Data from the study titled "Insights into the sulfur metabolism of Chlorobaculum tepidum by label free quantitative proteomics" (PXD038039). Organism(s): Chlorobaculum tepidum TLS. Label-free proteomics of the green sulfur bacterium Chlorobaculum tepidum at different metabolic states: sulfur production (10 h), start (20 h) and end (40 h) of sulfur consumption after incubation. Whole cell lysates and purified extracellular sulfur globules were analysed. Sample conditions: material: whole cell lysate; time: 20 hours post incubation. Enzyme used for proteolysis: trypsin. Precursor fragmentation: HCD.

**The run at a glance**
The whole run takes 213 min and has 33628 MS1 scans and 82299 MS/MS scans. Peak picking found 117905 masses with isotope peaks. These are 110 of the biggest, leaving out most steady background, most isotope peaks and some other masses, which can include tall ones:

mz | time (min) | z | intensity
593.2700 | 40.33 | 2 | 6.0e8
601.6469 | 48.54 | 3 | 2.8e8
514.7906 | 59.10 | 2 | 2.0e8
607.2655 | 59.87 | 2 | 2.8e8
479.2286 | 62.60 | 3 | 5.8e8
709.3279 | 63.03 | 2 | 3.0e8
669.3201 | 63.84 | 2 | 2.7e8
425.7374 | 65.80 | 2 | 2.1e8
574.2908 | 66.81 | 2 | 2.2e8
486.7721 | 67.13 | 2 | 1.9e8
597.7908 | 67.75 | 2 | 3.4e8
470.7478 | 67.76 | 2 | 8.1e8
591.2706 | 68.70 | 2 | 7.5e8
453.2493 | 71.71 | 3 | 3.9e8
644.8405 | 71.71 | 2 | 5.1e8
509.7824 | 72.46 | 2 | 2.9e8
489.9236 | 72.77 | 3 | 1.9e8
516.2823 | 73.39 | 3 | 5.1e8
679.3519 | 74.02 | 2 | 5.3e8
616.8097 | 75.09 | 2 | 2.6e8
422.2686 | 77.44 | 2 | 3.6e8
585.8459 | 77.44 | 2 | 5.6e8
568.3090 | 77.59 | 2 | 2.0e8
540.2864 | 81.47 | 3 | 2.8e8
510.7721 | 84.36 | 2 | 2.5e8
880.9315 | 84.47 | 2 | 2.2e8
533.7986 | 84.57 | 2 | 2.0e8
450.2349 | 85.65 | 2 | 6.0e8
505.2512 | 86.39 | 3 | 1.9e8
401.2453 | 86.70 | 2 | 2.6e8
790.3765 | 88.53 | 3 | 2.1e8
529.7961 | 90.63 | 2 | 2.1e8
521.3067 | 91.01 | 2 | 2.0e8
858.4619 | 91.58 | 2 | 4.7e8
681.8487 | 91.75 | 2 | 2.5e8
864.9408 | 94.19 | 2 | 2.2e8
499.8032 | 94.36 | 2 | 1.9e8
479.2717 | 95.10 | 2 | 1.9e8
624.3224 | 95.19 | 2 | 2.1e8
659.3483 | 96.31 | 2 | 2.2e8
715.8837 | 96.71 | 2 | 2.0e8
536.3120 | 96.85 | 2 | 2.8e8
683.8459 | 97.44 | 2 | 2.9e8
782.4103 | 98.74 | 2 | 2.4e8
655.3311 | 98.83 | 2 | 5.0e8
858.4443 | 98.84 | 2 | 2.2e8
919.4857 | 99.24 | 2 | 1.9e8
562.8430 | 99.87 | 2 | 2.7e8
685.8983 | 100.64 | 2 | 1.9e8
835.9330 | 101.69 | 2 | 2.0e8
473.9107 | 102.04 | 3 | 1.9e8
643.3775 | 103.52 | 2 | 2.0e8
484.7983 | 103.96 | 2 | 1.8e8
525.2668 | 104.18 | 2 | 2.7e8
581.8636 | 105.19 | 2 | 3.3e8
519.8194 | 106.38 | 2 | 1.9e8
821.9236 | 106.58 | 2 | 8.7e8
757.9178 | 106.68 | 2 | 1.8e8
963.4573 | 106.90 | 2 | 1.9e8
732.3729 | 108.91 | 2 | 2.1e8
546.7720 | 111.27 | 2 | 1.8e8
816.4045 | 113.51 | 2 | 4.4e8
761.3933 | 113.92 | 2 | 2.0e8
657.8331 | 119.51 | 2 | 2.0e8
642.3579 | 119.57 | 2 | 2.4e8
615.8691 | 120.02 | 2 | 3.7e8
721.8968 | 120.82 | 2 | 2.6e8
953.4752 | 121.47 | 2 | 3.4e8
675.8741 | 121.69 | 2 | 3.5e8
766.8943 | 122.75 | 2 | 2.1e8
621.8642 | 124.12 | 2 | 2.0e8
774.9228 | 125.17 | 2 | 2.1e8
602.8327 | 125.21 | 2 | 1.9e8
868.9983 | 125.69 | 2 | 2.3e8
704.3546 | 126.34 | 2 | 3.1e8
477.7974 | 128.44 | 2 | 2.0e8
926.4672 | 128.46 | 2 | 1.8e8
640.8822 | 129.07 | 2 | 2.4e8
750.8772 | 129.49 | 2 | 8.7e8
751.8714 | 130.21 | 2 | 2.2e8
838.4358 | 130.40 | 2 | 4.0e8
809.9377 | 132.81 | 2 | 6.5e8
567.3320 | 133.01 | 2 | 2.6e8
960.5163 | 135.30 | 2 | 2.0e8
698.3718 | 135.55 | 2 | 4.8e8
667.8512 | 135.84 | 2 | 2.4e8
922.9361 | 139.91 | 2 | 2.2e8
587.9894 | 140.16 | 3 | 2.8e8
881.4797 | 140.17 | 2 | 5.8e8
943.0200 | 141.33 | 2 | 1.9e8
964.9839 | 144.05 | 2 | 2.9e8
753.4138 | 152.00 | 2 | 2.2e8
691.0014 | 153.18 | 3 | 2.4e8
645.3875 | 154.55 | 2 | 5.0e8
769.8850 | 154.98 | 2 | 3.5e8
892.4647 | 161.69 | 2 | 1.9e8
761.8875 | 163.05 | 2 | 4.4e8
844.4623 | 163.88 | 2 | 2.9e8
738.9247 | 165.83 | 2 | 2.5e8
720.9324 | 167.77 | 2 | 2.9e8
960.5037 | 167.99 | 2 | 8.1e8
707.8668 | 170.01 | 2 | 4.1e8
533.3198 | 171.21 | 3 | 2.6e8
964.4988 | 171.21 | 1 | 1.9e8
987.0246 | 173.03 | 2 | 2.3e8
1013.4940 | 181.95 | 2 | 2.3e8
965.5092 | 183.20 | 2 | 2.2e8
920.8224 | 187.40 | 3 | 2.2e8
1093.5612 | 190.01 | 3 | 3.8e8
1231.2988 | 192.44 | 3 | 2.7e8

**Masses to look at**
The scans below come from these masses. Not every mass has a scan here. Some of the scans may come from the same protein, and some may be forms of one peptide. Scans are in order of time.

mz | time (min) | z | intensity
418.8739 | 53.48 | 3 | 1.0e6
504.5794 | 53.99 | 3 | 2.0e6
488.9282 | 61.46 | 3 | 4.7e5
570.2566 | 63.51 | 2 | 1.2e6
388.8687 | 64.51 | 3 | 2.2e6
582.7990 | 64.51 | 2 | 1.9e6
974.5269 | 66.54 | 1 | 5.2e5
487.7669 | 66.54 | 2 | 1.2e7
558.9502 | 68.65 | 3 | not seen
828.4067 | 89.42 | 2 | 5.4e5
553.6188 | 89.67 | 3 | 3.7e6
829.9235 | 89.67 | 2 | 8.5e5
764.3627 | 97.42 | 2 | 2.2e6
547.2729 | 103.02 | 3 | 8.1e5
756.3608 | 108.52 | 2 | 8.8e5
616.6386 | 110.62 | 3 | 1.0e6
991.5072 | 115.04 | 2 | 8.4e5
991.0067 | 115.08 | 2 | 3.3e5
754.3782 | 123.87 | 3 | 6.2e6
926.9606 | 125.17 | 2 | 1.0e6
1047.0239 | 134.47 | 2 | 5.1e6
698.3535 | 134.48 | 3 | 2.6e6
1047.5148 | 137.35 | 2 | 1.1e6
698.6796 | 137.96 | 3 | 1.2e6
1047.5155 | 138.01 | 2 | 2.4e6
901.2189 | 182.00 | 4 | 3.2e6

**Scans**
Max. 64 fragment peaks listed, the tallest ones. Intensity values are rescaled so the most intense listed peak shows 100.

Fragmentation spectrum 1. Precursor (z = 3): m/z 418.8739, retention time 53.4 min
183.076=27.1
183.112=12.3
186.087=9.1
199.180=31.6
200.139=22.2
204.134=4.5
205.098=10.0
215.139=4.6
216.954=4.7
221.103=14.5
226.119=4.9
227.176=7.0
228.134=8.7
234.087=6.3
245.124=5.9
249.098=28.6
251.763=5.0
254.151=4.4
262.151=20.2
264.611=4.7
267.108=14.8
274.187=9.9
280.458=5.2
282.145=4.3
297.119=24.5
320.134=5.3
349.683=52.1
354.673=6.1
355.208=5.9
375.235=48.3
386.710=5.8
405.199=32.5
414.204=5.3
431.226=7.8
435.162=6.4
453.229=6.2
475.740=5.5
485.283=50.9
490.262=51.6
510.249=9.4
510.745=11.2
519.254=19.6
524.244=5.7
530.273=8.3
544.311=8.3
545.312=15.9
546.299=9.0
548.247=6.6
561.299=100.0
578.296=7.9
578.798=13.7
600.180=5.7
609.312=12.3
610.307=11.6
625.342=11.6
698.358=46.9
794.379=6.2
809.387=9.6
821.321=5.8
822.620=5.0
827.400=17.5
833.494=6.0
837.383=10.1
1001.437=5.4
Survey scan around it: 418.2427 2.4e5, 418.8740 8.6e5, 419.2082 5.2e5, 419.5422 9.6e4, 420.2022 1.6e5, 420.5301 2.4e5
Possible peptides:
1) EANLEHADLSR (99%)
Source protein: Pentapeptide repeat family protein (CT0918, Q8KDX6)
Fragment ions:
ion	m/z
b2-H2O	183.076
int AN	186.087
int NL-CO	200.139
int NL	228.134
y2-NH3	245.124
int EH-H2O	249.098
y2	262.151
int EH	267.108
b3-H2O	297.119
y6++	349.683
y3	375.235
y7-H2O++	405.199
y7++	414.204
y4	490.262
y9-NH3++	519.254
y5	561.299
y6	698.358
y7-H2O	809.387
y7	827.400

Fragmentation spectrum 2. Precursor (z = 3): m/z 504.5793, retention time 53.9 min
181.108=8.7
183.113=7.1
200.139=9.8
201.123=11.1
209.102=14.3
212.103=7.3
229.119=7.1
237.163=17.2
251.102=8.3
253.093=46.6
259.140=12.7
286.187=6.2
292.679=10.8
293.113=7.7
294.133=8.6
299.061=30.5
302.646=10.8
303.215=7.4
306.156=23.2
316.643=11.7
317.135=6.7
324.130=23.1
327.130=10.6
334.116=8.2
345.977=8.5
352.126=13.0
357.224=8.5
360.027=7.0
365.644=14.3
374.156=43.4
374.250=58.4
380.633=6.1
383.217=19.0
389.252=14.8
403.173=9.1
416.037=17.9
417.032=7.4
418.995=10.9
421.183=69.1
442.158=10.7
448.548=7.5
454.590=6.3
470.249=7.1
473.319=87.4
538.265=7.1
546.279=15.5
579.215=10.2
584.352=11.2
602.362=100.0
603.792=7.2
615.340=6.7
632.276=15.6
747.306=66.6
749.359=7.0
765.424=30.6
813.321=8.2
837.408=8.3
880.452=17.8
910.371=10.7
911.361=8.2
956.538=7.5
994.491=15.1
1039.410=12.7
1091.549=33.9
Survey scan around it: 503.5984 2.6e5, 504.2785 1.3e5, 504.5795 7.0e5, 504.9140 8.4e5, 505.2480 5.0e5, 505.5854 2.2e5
Possible peptides:
1) IDFSQTSLAGADMR (60%)
Source protein: Pentapeptide repeat family protein (CT0918, Q8KDX6), if the peptide is right
Fragment ions:
ion	m/z
a2	201.123
b2	229.119
y2	306.156
y3-H2O	403.173
y3	421.183
b11	1091.549

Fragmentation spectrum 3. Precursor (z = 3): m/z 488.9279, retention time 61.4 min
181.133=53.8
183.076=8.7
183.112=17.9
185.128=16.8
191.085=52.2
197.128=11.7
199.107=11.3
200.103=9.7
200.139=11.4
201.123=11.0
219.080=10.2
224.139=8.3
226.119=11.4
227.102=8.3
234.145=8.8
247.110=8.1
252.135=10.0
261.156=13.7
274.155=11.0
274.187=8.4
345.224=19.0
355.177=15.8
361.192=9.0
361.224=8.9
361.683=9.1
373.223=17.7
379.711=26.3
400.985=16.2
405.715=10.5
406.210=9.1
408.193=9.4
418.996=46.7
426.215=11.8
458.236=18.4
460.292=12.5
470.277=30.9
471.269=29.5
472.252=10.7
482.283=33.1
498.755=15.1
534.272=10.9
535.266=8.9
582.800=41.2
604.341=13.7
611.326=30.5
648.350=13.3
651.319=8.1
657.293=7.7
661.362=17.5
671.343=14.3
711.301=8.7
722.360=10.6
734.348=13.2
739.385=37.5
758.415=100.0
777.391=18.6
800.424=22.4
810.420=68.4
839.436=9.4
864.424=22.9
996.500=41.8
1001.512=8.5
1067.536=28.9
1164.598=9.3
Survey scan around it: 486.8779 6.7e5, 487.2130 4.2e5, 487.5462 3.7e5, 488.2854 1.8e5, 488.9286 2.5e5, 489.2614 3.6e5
Possible peptides:
1) KATPAWAQEHAVR (99%)
Source protein: Pentapeptide repeat family protein (CT0918, Q8KDX6)
Fragment ions:
ion	m/z
b2-NH3	183.112
b2	200.139
y2	274.187
y3	345.224
int PAW	355.177
y6-H2O++	361.192
y6-NH3++	361.683
y7++	405.715
int PAWA	426.215
y4	482.283
y8++	498.755
y9++	534.272
y10++	582.800
y5	611.326
y6-NH3	722.360
y6	739.385
y7	810.420
y8	996.500
y9	1067.536
y10	1164.598

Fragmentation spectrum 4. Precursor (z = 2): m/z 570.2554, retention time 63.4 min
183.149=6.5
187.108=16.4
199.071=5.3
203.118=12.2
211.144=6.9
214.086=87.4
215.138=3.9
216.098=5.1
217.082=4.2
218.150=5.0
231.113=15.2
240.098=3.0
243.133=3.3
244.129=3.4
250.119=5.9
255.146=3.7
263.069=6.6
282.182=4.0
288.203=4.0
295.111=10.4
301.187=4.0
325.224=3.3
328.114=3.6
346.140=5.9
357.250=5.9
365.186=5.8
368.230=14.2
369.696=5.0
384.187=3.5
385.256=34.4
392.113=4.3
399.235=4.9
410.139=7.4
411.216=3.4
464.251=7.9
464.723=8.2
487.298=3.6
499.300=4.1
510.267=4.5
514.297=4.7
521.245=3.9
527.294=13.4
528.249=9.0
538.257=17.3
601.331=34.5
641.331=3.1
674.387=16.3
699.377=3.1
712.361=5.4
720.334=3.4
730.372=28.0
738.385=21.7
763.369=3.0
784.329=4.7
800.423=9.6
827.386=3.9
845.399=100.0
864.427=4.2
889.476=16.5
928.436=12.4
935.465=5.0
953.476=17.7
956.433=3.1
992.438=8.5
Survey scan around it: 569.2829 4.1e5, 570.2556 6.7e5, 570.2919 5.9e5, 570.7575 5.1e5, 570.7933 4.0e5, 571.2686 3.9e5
Possible peptides:
1) FM[Oxidation]DESEPLR (99%)
Source protein: Pentapeptide repeat family protein (CT0918, Q8KDX6)
Fragment ions:
ion	m/z
b2-CH4SO	231.113
y2	288.203
b2	295.111
b3-CH4SO	346.140
y3-NH3	368.230
y3	385.256
int M[Oxidation]DE	392.113
b3	410.139
y4	514.297
p-CH4SO++	538.257
y5	601.331
y6-H2O	712.361
y6	730.372
y7-H2O	827.386
y7	845.399
y8-CH4SO	928.436
y8	992.438
Apparently also in the isolation window: SVGGTPIYM[Oxidation]AK (2+, m/z 570.29): b2 187.108, y2 218.150, b3 244.129, y3 365.186, y4 528.249, y5 641.331, y6 738.385, y9 953.476

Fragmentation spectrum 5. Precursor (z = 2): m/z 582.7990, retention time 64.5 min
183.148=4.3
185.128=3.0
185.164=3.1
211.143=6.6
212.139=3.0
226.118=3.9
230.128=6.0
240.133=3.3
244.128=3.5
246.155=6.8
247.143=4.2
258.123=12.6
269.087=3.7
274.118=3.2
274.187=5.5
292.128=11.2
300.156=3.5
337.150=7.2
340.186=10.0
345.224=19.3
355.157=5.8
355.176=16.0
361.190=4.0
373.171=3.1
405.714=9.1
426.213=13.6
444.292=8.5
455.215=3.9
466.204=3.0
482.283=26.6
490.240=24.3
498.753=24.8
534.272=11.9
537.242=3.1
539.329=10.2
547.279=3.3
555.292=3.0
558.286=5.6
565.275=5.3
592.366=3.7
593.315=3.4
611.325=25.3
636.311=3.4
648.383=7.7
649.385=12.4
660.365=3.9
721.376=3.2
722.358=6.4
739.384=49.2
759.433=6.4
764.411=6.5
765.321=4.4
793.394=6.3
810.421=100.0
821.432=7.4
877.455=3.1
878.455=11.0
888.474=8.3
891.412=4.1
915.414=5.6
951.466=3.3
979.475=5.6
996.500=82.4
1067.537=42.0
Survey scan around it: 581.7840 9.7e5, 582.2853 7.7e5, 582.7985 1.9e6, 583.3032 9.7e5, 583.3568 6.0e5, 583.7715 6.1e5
Relative to scan 3, this peptide measures about 300.18 Da lighter. Recurring here: scan 3's y5, y6, y7, y7++, y8, y8++, y9 and y9++.
Possible peptides:
1) PAWAQEHAVR (99%)
Source protein: Pentapeptide repeat family protein (CT0918, Q8KDX6)
Fragment ions:
ion	m/z
int AW-CO	230.128
int AW	258.123
y2	274.187
y3	345.224
b3	355.176
y6-H2O++	361.190
y7++	405.714
b4	426.213
int AQEH	466.204
y4	482.283
y8-NH3++	490.240
y8++	498.753
y9++	534.272
b5-NH3	537.242
y5-H2O	593.315
y5	611.325
y6-H2O	721.376
y6-NH3	722.358
y6	739.384
y7-NH3	793.394
y7	810.421
b8	891.412
y8-NH3	979.475
y8	996.500
y9	1067.537

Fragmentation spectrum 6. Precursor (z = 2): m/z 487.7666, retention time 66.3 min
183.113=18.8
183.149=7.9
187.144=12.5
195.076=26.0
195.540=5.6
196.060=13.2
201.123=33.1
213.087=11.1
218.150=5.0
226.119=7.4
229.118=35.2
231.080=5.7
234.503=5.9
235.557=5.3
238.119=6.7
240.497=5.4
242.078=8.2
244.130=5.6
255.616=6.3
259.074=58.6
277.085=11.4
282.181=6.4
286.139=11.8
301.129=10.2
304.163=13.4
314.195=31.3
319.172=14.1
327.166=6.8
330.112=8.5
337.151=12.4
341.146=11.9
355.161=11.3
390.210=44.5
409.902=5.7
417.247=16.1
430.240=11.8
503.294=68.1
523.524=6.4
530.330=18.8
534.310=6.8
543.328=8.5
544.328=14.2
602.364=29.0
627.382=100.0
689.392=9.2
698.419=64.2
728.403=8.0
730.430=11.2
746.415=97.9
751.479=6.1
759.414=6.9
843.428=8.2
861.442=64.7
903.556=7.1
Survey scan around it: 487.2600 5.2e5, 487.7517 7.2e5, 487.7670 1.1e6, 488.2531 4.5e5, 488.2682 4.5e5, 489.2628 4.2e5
Possible peptides:
1) LDGSVLAGSR (99%)
Source protein: Pentapeptide repeat family protein (CT0918, Q8KDX6)
Fragment ions:
ion	m/z
a2	201.123
int GSV-H2O	226.119
b2	229.118
int GSV	244.130
b3	286.139
y3	319.172
b4-H2O	355.161
y4	390.210
y5	503.294
y6	602.364
y7	689.392
y8-H2O	728.403
y8	746.415
y9-H2O	843.428
y9	861.442

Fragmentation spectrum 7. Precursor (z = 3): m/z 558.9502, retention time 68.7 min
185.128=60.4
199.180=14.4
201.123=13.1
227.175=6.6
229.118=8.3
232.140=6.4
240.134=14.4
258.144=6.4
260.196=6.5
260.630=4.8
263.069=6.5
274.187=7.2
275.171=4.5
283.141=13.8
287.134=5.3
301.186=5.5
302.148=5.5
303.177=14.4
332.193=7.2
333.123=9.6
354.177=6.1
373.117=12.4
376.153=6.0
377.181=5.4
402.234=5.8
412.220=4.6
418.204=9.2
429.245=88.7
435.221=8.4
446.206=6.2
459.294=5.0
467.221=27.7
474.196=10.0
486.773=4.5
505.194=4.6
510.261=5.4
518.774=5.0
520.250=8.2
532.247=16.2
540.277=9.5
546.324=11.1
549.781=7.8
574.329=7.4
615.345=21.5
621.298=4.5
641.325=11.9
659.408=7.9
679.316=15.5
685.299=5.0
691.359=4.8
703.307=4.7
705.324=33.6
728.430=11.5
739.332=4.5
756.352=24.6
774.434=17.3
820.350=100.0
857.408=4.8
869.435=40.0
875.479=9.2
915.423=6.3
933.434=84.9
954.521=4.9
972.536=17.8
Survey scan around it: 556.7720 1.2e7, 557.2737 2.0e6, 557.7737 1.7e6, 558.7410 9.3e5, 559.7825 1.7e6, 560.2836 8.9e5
Possible peptides:
1) EKNPSM[Oxidation]PTDLSGAALK (99%)
Source protein: Pentapeptide repeat family protein (CT0918, Q8KDX6)
Fragment ions:
ion	m/z
b2-H2O	240.134
b2	258.144
y2	260.196
int SGAA	287.134
b3-H2O	354.177
y13+++	435.221
y5	459.294
y10++	486.773
y6	546.324
y7	659.408
b6-H2O	685.299
b6	703.307
b15-NH3++	756.352
y8	774.434
y9	875.479
y10-H2O	954.521
y10	972.536
Apparently also in the isolation window: ALLDM[Oxidation]EPGQK (2+, m/z 559.28): b2 185.128, y2 275.171, y3 332.193, y4 429.245, y6 705.324, y7 820.350, y8 933.434

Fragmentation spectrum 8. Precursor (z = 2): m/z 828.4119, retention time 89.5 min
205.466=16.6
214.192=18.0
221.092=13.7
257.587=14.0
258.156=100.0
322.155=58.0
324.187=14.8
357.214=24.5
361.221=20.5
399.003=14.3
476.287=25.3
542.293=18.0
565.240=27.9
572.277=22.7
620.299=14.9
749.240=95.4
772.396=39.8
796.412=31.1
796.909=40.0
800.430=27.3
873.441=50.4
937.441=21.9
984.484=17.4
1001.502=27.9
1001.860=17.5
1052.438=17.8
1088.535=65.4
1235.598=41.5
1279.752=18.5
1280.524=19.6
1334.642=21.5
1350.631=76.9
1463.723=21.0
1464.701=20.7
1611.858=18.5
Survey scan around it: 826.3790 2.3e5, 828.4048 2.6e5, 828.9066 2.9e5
Possible peptides:
1) KIDFSQTSLAGADM[Oxidation]R (90%)
Source protein: Pentapeptide repeat family protein (CT0918, Q8KDX6)
Fragment ions:
ion	m/z
a2	214.192
y2-CH4SO	258.156
y2	322.155
b3	357.214
y5	565.240
y6-CH4SO	572.277
y8-CH4SO	772.396
p-CH4SO++	796.412
p-CH4SO++ isotope	796.909
y9-CH4SO	873.441
y9	937.441
y10-CH4SO	1001.502
y11-CH4SO	1088.535
y12-CH4SO	1235.598
y13-CH4SO	1350.631
y14-CH4SO	1463.723

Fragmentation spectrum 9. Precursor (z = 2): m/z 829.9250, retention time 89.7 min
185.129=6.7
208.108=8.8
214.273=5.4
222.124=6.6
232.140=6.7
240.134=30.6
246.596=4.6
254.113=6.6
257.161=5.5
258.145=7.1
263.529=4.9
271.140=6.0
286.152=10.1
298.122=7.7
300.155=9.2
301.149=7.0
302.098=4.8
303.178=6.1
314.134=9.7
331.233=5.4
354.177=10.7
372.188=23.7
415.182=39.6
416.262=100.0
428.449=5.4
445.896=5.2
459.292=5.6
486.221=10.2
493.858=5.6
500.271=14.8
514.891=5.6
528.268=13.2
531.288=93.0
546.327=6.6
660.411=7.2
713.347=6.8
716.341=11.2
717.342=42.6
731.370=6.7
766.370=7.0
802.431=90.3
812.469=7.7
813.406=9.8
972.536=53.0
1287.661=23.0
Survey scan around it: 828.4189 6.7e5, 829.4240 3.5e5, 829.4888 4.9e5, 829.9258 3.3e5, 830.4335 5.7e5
Compared with scan 7, the neutral mass is about 15.99 Da lighter. Shared peaks include scan 7's b2, y5, y6 and y10.
Possible peptides:
1) EKNPSMPTDLSGAALK (90%)
Source protein: Pentapeptide repeat family protein (CT0918, Q8KDX6)
Fragment ions:
ion	m/z
b2-H2O	240.134
b2	258.145
int PTD	314.134
y3	331.233
b3-H2O	354.177
b3	372.188
y5	459.292
y6	546.327
y10	972.536
y13	1287.661

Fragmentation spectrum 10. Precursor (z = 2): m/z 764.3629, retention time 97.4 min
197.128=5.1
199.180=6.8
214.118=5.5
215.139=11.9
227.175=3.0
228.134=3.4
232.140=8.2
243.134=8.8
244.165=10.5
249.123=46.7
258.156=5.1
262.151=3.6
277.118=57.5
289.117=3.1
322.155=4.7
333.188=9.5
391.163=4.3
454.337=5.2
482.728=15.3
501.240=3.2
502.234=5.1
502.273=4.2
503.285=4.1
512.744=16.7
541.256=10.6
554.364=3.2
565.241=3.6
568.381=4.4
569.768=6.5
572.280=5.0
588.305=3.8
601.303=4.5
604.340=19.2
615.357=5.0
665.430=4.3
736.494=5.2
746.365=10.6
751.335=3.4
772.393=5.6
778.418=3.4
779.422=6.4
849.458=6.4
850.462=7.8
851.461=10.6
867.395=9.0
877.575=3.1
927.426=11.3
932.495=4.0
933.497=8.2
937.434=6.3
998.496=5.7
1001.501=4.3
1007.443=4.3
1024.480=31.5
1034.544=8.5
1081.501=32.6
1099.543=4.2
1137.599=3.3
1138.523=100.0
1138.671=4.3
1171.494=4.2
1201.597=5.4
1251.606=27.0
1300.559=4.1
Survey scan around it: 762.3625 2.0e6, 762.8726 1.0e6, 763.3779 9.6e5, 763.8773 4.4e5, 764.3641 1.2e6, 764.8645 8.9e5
Compared with scan 8, this peptide measures about 128.10 Da lighter. Shared peaks include that scan's y2, y5 and y9.
Possible peptides:
1) IDFSQTSLAGADM[Oxidation]R (50%)
2) IDFQSTSLAGADM[Oxidation]R (10%)
The order of two neighbouring residues is in doubt.
Source protein: Pentapeptide repeat family protein (CT0918, Q8KDX6), if the peptide is right
Fragment ions (best match):
ion	m/z
y2-CH4SO	258.156
y2	322.155
y5-CH4SO	501.240
y5	565.241
y6-CH4SO	572.280
y8-CH4SO	772.393
y9	937.434
y10-CH4SO	1001.501
Apparently also in the isolation window: LENATM[Oxidation]AYLGQAAR (2+, m/z 762.87): b2 243.134, y5 502.273, y6 615.357, y7 778.418, y8 849.458

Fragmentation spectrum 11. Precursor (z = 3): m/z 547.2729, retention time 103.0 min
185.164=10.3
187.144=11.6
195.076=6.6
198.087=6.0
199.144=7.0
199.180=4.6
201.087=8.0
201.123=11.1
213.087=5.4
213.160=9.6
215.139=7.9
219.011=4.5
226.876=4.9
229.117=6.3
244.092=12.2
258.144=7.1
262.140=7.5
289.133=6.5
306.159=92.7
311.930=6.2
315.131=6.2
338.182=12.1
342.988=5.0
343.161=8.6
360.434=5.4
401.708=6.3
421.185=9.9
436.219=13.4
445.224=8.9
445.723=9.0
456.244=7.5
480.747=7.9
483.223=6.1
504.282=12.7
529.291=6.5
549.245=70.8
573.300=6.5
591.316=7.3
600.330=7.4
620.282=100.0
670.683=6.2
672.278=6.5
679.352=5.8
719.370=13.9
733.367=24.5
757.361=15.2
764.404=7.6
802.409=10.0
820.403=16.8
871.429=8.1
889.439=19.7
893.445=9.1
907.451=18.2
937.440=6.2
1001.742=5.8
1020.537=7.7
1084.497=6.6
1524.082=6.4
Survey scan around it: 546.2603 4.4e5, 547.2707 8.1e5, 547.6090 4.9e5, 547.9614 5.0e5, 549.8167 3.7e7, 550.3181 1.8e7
Possible peptides:
1) KIDFSQTSLAGADMR (99%)
Source protein: Pentapeptide repeat family protein (CT0918, Q8KDX6)
Fragment ions:
ion	m/z
int SL	201.123
int ID	229.117
int GAD	244.092
y2-NH3	289.133
y2	306.159
int AGAD	315.131
b7-H2O++	401.708
y3	421.185
b8-H2O++	445.224
b8-H2O++ isotope	445.723
b4	504.282
y5	549.245
b5-H2O	573.300
b5	591.316
y6	620.282
b6	719.370
y7	733.367
b7-H2O	802.409
y8	820.403
b8-H2O	889.439
b8	907.451
b9	1020.537

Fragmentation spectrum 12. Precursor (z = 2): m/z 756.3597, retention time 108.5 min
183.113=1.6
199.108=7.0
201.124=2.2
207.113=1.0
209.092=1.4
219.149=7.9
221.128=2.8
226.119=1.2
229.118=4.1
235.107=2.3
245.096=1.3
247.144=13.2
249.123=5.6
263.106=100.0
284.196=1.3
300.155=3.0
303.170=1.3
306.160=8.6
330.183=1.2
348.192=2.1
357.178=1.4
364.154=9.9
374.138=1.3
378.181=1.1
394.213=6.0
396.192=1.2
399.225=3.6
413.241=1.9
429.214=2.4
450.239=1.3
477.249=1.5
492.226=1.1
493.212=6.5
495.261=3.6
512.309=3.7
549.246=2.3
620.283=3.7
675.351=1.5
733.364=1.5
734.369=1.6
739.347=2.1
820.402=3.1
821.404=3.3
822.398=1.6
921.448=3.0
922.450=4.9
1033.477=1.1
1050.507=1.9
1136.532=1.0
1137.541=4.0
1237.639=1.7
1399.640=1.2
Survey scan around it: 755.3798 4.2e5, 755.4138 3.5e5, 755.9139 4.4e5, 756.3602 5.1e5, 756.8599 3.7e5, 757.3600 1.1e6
Compared with scan 11, this peptide measures about 128.09 Da lighter. The peaks in common include that scan's y2, y5, y6, y7 and y8.
Possible peptides:
1) IDFSQTSLAGADMR (90%)
Source protein: Pentapeptide repeat family protein (CT0918, Q8KDX6)
Fragment ions:
ion	m/z
a2	201.124
b2	229.118
y2	306.160
a3	348.192
y4	492.226
y5	549.246
y6	620.283
y7	733.364
y8	820.402
y9	921.448
y11	1136.532

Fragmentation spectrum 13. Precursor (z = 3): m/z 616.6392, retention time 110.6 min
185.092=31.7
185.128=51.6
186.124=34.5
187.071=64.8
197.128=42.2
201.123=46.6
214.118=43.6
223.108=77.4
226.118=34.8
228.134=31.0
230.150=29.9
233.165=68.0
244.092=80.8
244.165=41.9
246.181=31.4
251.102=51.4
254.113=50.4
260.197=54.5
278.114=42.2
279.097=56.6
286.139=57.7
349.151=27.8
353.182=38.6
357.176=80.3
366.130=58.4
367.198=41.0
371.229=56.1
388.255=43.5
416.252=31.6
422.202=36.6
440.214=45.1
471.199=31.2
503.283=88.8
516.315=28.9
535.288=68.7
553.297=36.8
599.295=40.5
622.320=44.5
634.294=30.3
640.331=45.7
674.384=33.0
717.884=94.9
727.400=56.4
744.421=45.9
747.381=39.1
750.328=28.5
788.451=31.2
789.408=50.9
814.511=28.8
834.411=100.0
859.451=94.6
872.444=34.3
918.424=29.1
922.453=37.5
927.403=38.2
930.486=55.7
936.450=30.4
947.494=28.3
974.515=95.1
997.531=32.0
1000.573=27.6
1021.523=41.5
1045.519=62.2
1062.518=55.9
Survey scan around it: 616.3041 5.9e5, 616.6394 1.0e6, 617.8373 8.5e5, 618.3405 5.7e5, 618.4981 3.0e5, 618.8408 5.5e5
Possible peptides:
1) PAPSSISYDADQLDQLK (99%)
Source protein: Pentapeptide repeat family protein (CT0918, Q8KDX6)
Fragment ions:
ion	m/z
y2	260.197
b4	353.182
int DQL	357.176
int SYD	366.130
y3-NH3	371.229
y3	388.255
b5-H2O	422.202
b5	440.214
y4	503.283
b6-H2O	535.288
b6	553.297
b7-H2O	622.320
b7	640.331
y6-NH3	727.400
y6	744.421
y7	859.451
b9	918.424
y8	930.486
y9	1045.519

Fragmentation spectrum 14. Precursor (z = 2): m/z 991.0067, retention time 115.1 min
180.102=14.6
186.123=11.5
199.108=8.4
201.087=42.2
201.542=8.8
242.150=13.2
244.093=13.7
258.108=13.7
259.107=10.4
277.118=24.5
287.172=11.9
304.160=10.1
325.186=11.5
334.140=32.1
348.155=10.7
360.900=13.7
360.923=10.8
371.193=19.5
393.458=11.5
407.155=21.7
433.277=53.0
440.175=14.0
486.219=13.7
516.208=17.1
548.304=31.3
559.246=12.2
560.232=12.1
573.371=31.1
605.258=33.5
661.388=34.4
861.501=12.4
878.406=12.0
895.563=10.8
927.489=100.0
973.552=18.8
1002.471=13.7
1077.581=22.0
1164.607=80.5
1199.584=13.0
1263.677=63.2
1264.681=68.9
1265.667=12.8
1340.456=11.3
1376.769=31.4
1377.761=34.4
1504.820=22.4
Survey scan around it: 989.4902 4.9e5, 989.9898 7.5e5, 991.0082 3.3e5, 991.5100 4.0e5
Possible peptides:
1) AEFEGAIVSSETVLDTGKK (99%)
Source protein: Pentapeptide repeat family protein (CT0918, Q8KDX6)
Fragment ions:
ion	m/z
int GK	186.123
b2	201.087
int GAI	242.150
int EGA	258.108
int EF-H2O	259.107
int EF	277.118
int TGK	287.172
int FEG	334.140
b3	348.155
int EGAI	371.193
y4	433.277
b5-H2O	516.208
y5	548.304
b6	605.258
y6	661.388
y8	861.501
y10	1077.581
y11	1164.607
y12	1263.677
y12 isotope	1264.681
y13	1376.769
y13 isotope	1377.761
y15	1504.820

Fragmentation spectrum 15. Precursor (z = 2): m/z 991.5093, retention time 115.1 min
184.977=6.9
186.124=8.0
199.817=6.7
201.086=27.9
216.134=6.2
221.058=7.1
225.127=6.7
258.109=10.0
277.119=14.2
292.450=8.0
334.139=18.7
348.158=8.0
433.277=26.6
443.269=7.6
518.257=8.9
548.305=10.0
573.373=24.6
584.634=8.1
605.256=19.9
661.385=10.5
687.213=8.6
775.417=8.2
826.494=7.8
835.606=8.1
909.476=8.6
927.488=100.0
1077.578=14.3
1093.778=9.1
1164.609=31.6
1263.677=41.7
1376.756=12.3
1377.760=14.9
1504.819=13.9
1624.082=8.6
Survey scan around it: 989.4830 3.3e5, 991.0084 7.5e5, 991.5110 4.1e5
Possible peptides:
1) AEFEGAIVSSETVLDTGKK via the M+1 peak (99%)
Source protein: Pentapeptide repeat family protein (CT0918, Q8KDX6)
Fragment ions:
ion	m/z
int GK	186.124
b2	201.086
int EGA	258.109
int EF	277.119
int FEG	334.139
b3	348.158
y4	433.277
y5	548.305
b6	605.256
y6	661.385
y10	1077.578
y11	1164.609
y12	1263.677
y13	1376.756
y13 isotope	1377.760
y15	1504.819

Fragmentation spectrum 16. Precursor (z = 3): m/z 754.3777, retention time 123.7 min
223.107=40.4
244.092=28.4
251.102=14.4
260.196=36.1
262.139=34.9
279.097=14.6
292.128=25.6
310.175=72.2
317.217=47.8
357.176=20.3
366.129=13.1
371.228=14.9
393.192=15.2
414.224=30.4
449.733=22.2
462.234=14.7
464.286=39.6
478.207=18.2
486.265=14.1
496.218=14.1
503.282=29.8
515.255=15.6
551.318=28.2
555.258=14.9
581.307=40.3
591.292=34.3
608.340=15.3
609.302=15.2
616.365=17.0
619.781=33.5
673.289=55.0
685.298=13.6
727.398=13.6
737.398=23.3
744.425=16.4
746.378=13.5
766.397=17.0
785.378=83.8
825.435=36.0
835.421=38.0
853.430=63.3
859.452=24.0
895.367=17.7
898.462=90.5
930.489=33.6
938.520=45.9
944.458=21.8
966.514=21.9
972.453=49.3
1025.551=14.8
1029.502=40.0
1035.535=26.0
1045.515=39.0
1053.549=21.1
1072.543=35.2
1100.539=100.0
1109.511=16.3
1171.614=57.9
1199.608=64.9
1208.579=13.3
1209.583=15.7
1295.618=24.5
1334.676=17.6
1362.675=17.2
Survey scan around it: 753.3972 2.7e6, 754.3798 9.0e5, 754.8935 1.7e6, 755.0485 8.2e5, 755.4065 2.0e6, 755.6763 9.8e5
Against scan 13, the neutral mass is about 413.22 Da heavier. Recurring here: that scan's y2, y4, y6, y7, y8 and y9. Moved by the same mass: that scan's b4 to 766.397 (b7 here), b5 to 853.430 (b8 here), b6 to 966.514 (b9 here), b7 to 1053.549 (b10 here).
Possible peptides:
1) AWRPAPSSISYDADQLDQLK (99%)
Source protein: Pentapeptide repeat family protein (CT0918, Q8KDX6)
Fragment ions:
ion	m/z
y2	260.196
int DQL	357.176
int SYD	366.129
y3-NH3	371.228
b3	414.224
y4	503.282
y5	616.365
y6-NH3	727.398
y6	744.425
b7	766.397
a8	825.435
b8-H2O	835.421
b8	853.430
y7	859.452
y8	930.489
a9	938.520
b9	966.514
a10	1025.551
b10-H2O	1035.535
y9	1045.515
b10	1053.549
y10	1208.579
y10 isotope	1209.583
y11	1295.618

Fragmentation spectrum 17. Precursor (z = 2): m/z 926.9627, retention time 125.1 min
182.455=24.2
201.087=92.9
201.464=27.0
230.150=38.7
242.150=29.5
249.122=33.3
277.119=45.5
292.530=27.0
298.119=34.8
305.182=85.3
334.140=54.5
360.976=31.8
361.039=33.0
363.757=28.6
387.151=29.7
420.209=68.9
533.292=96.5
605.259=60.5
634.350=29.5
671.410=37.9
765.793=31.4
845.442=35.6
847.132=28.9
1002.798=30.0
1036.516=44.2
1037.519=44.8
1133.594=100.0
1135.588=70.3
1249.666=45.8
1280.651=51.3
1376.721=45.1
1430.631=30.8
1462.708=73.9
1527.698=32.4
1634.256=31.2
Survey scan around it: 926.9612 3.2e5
Compared with scan 14, the neutral mass is about 128.09 Da lighter. Recurring here: that scan's b2 and b6. Moved by the same mass: scan 14's y4 to 305.182 (y3 here), y5 to 420.209 (y4 here), y6 to 533.292 (y5 here), y11 to 1036.516 (y10 here), y12 to 1135.588 (y11 here).
Possible peptides:
1) AEFEGAIVSSETVLDTGK (90%)
Source protein: Pentapeptide repeat family protein (CT0918, Q8KDX6)
Fragment ions:
ion	m/z
b2	201.087
int GAI	242.150
y3	305.182
int FEG	334.140
y4	420.209
y5	533.292
b6	605.259
y10	1036.516
y10 isotope	1037.519
y11	1135.588
y14	1376.721

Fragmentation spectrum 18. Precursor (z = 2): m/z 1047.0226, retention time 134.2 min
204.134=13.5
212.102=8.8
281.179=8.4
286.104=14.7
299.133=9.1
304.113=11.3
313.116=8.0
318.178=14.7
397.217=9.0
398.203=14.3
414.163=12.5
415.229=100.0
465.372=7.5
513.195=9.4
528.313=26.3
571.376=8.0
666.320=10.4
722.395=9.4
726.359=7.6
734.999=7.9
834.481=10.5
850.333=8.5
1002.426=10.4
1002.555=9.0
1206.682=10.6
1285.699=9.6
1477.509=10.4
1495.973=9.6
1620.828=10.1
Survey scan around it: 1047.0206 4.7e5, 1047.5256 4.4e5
Possible peptides:
1) TGGTDFTGALISDETVLPNGK (90%)
Source protein: Pentapeptide repeat family protein (CT0918, Q8KDX6)
Fragment ions:
ion	m/z
y2	204.134
int PN	212.102
b4-H2O	299.133
y3	318.178
y4-H2O	397.217
y4-NH3	398.203
b5-H2O	414.163
y4	415.229
y5	528.313
y12	1285.699

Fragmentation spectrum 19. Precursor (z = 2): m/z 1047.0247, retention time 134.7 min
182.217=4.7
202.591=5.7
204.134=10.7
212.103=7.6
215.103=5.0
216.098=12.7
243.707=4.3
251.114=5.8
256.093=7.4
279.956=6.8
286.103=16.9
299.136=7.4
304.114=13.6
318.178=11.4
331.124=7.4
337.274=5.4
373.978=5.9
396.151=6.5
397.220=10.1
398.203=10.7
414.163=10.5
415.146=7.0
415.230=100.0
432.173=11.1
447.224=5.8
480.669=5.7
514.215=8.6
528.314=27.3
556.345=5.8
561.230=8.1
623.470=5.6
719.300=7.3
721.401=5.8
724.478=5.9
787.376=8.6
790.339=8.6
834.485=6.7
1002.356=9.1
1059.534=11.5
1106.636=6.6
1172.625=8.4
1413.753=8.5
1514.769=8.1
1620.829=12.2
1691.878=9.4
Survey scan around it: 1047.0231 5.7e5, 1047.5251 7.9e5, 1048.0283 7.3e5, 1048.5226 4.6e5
The same precursor as scan 18. The peaks in common include that scan's y2, y3, y4 and y5.
Possible peptides:
1) TGGTDFTGALISDETVLPNGK (90%)
Source protein: Pentapeptide repeat family protein (CT0918, Q8KDX6)
Fragment ions:
ion	m/z
y2	204.134
int PN	212.103
b3	216.098
b4-H2O	299.136
y3	318.178
int GGTD	331.124
y4-H2O	397.220
y4-NH3	398.203
b5-H2O	414.163
y4	415.230
b5	432.173
y5	528.314
b6-H2O	561.230
b8-H2O	719.300
b9-H2O	790.339
y10	1059.534
y11	1172.625
y14	1413.753

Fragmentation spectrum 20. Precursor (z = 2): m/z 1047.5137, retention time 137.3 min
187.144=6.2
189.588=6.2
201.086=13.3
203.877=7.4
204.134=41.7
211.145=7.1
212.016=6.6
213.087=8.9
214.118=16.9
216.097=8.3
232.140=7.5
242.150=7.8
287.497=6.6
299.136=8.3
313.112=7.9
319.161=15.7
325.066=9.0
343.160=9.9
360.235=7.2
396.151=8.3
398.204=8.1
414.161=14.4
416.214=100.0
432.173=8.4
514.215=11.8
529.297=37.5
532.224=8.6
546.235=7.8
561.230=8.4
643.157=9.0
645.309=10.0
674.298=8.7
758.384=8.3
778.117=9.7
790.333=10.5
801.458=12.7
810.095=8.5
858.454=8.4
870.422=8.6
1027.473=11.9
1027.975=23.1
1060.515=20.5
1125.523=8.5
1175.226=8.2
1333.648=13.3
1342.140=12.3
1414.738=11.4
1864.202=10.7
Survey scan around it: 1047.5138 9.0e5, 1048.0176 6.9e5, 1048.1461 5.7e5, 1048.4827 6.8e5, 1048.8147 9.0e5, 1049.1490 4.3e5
Relative to scan 19, the neutral mass is about 0.98 Da heavier. The peaks in common include scan 19's b3, b5 and y2. Shifted by that mass: scan 19's y3 to 319.161, y4 to 416.214, y5 to 529.297, y10 to 1060.515, y14 to 1414.738.
Possible peptides:
1) TGGTDFTGALISDETVLPN[Deamidated]GK (99%)
Source protein: Pentapeptide repeat family protein (CT0918, Q8KDX6)
Fragment ions:
ion	m/z
y2	204.134
int LP	211.145
int PN[Deamidated]	213.087
b3	216.097
int GAL	242.150
b4-H2O	299.136
y3	319.161
y4-H2O	398.204
b5-H2O	414.161
y4	416.214
b5	432.173
y5	529.297
b6-H2O	561.230
b9-H2O	790.333
y8	858.454
y10	1060.515
y14	1414.738

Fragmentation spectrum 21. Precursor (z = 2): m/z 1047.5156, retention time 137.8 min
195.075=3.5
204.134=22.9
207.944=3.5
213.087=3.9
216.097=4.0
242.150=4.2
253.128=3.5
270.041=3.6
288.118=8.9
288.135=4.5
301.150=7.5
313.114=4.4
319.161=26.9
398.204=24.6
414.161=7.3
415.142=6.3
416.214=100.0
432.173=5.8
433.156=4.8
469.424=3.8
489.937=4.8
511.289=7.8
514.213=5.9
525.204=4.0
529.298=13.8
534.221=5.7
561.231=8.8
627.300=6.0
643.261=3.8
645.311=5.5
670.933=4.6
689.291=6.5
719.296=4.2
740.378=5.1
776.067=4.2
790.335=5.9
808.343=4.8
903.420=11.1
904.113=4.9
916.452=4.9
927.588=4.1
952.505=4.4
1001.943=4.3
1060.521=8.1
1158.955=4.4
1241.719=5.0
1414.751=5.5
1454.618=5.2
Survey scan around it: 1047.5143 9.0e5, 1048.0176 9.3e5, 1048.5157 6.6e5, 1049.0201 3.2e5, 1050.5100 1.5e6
Same precursor as scan 20. The peaks in common include scan 20's b3, b5, y2, y3, y4, y5, y10 and y14.
Possible peptides:
1) TGGTDFTGALISDETVLPN[Deamidated]GK (90%)
Source protein: Pentapeptide repeat family protein (CT0918, Q8KDX6)
Fragment ions:
ion	m/z
y2	204.134
int PN[Deamidated]	213.087
b3	216.097
int GAL	242.150
y3-H2O	301.150
y3	319.161
y4-H2O	398.204
b5-H2O	414.161
y4	416.214
b5	432.173
int SDET	433.156
y5	529.298
b6-H2O	561.231
b8-H2O	719.296
b9-H2O	790.335
b9	808.343
b10-H2O	903.420
y10	1060.521
y14	1414.751

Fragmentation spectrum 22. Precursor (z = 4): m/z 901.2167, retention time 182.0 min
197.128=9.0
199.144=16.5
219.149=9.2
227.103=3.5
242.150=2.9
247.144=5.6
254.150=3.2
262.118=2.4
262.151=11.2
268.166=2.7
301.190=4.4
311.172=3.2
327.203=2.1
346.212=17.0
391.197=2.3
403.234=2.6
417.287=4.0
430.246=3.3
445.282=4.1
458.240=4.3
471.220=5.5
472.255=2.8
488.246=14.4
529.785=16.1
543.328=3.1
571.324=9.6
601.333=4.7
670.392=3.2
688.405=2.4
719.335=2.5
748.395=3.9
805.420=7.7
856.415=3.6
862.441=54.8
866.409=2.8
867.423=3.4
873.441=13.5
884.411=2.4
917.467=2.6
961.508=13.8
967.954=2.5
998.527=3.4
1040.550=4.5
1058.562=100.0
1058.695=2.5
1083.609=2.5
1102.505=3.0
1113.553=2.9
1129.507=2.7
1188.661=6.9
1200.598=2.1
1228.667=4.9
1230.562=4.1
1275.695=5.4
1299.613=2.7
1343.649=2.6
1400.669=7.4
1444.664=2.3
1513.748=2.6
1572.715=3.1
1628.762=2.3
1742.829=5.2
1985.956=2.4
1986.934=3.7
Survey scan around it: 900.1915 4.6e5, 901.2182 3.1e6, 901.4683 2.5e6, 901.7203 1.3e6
Possible peptides: no confident match

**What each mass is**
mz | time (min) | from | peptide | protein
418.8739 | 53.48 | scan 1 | EANLEHADLSR | Pentapeptide repeat family protein (Q8KDX6)
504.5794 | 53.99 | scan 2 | IDFSQTSLAGADMR (uncertain) | Pentapeptide repeat family protein (Q8KDX6), if the peptide is right
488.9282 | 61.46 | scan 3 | KATPAWAQEHAVR | Pentapeptide repeat family protein (Q8KDX6)
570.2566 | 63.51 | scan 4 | FM[Oxidation]DESEPLR | Pentapeptide repeat family protein (Q8KDX6)
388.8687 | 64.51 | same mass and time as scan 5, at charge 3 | PAWAQEHAVR | Pentapeptide repeat family protein (Q8KDX6)
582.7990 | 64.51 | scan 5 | PAWAQEHAVR | Pentapeptide repeat family protein (Q8KDX6)
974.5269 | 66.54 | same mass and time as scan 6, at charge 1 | LDGSVLAGSR | Pentapeptide repeat family protein (Q8KDX6)
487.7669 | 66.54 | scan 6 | LDGSVLAGSR | Pentapeptide repeat family protein (Q8KDX6)
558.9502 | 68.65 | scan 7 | EKNPSM[Oxidation]PTDLSGAALK | Pentapeptide repeat family protein (Q8KDX6)
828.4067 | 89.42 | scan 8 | KIDFSQTSLAGADM[Oxidation]R | Pentapeptide repeat family protein (Q8KDX6)
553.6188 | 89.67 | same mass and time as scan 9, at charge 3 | EKNPSMPTDLSGAALK | Pentapeptide repeat family protein (Q8KDX6)
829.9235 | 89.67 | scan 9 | EKNPSMPTDLSGAALK | Pentapeptide repeat family protein (Q8KDX6)
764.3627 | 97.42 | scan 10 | IDFSQTSLAGADM[Oxidation]R (uncertain) | Pentapeptide repeat family protein (Q8KDX6), if the peptide is right
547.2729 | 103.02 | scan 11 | KIDFSQTSLAGADMR | Pentapeptide repeat family protein (Q8KDX6)
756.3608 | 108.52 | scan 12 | IDFSQTSLAGADMR | Pentapeptide repeat family protein (Q8KDX6)
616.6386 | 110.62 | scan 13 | PAPSSISYDADQLDQLK | Pentapeptide repeat family protein (Q8KDX6)
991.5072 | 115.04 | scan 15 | AEFEGAIVSSETVLDTGKK via the M+1 peak | Pentapeptide repeat family protein (Q8KDX6)
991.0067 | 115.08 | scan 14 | AEFEGAIVSSETVLDTGKK | Pentapeptide repeat family protein (Q8KDX6)
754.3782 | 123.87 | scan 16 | AWRPAPSSISYDADQLDQLK | Pentapeptide repeat family protein (Q8KDX6)
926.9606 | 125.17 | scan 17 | AEFEGAIVSSETVLDTGK | Pentapeptide repeat family protein (Q8KDX6)
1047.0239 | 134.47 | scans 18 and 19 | TGGTDFTGALISDETVLPNGK | Pentapeptide repeat family protein (Q8KDX6)
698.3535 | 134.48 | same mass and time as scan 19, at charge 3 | TGGTDFTGALISDETVLPNGK | Pentapeptide repeat family protein (Q8KDX6)
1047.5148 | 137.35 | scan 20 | TGGTDFTGALISDETVLPN[Deamidated]GK | Pentapeptide repeat family protein (Q8KDX6)
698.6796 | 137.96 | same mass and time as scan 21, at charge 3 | TGGTDFTGALISDETVLPN[Deamidated]GK | Pentapeptide repeat family protein (Q8KDX6)
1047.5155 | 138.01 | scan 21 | TGGTDFTGALISDETVLPN[Deamidated]GK | Pentapeptide repeat family protein (Q8KDX6)
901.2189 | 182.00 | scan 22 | unknown | -

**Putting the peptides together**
- Scans 1, 3, 4, 5, 6, 7, 8, 9, 11, 12, 13, 14, 15, 16, 17, 18, 19, 20 and 21: 13 peptides of Pentapeptide repeat family protein (CT0918, Q8KDX6). These scans cover residues 3-18, 24-38, 57-66, 119-129, 142-162, 231-250 and 343-382 of its 382 residues. Scans 2 and 10 may belong here too.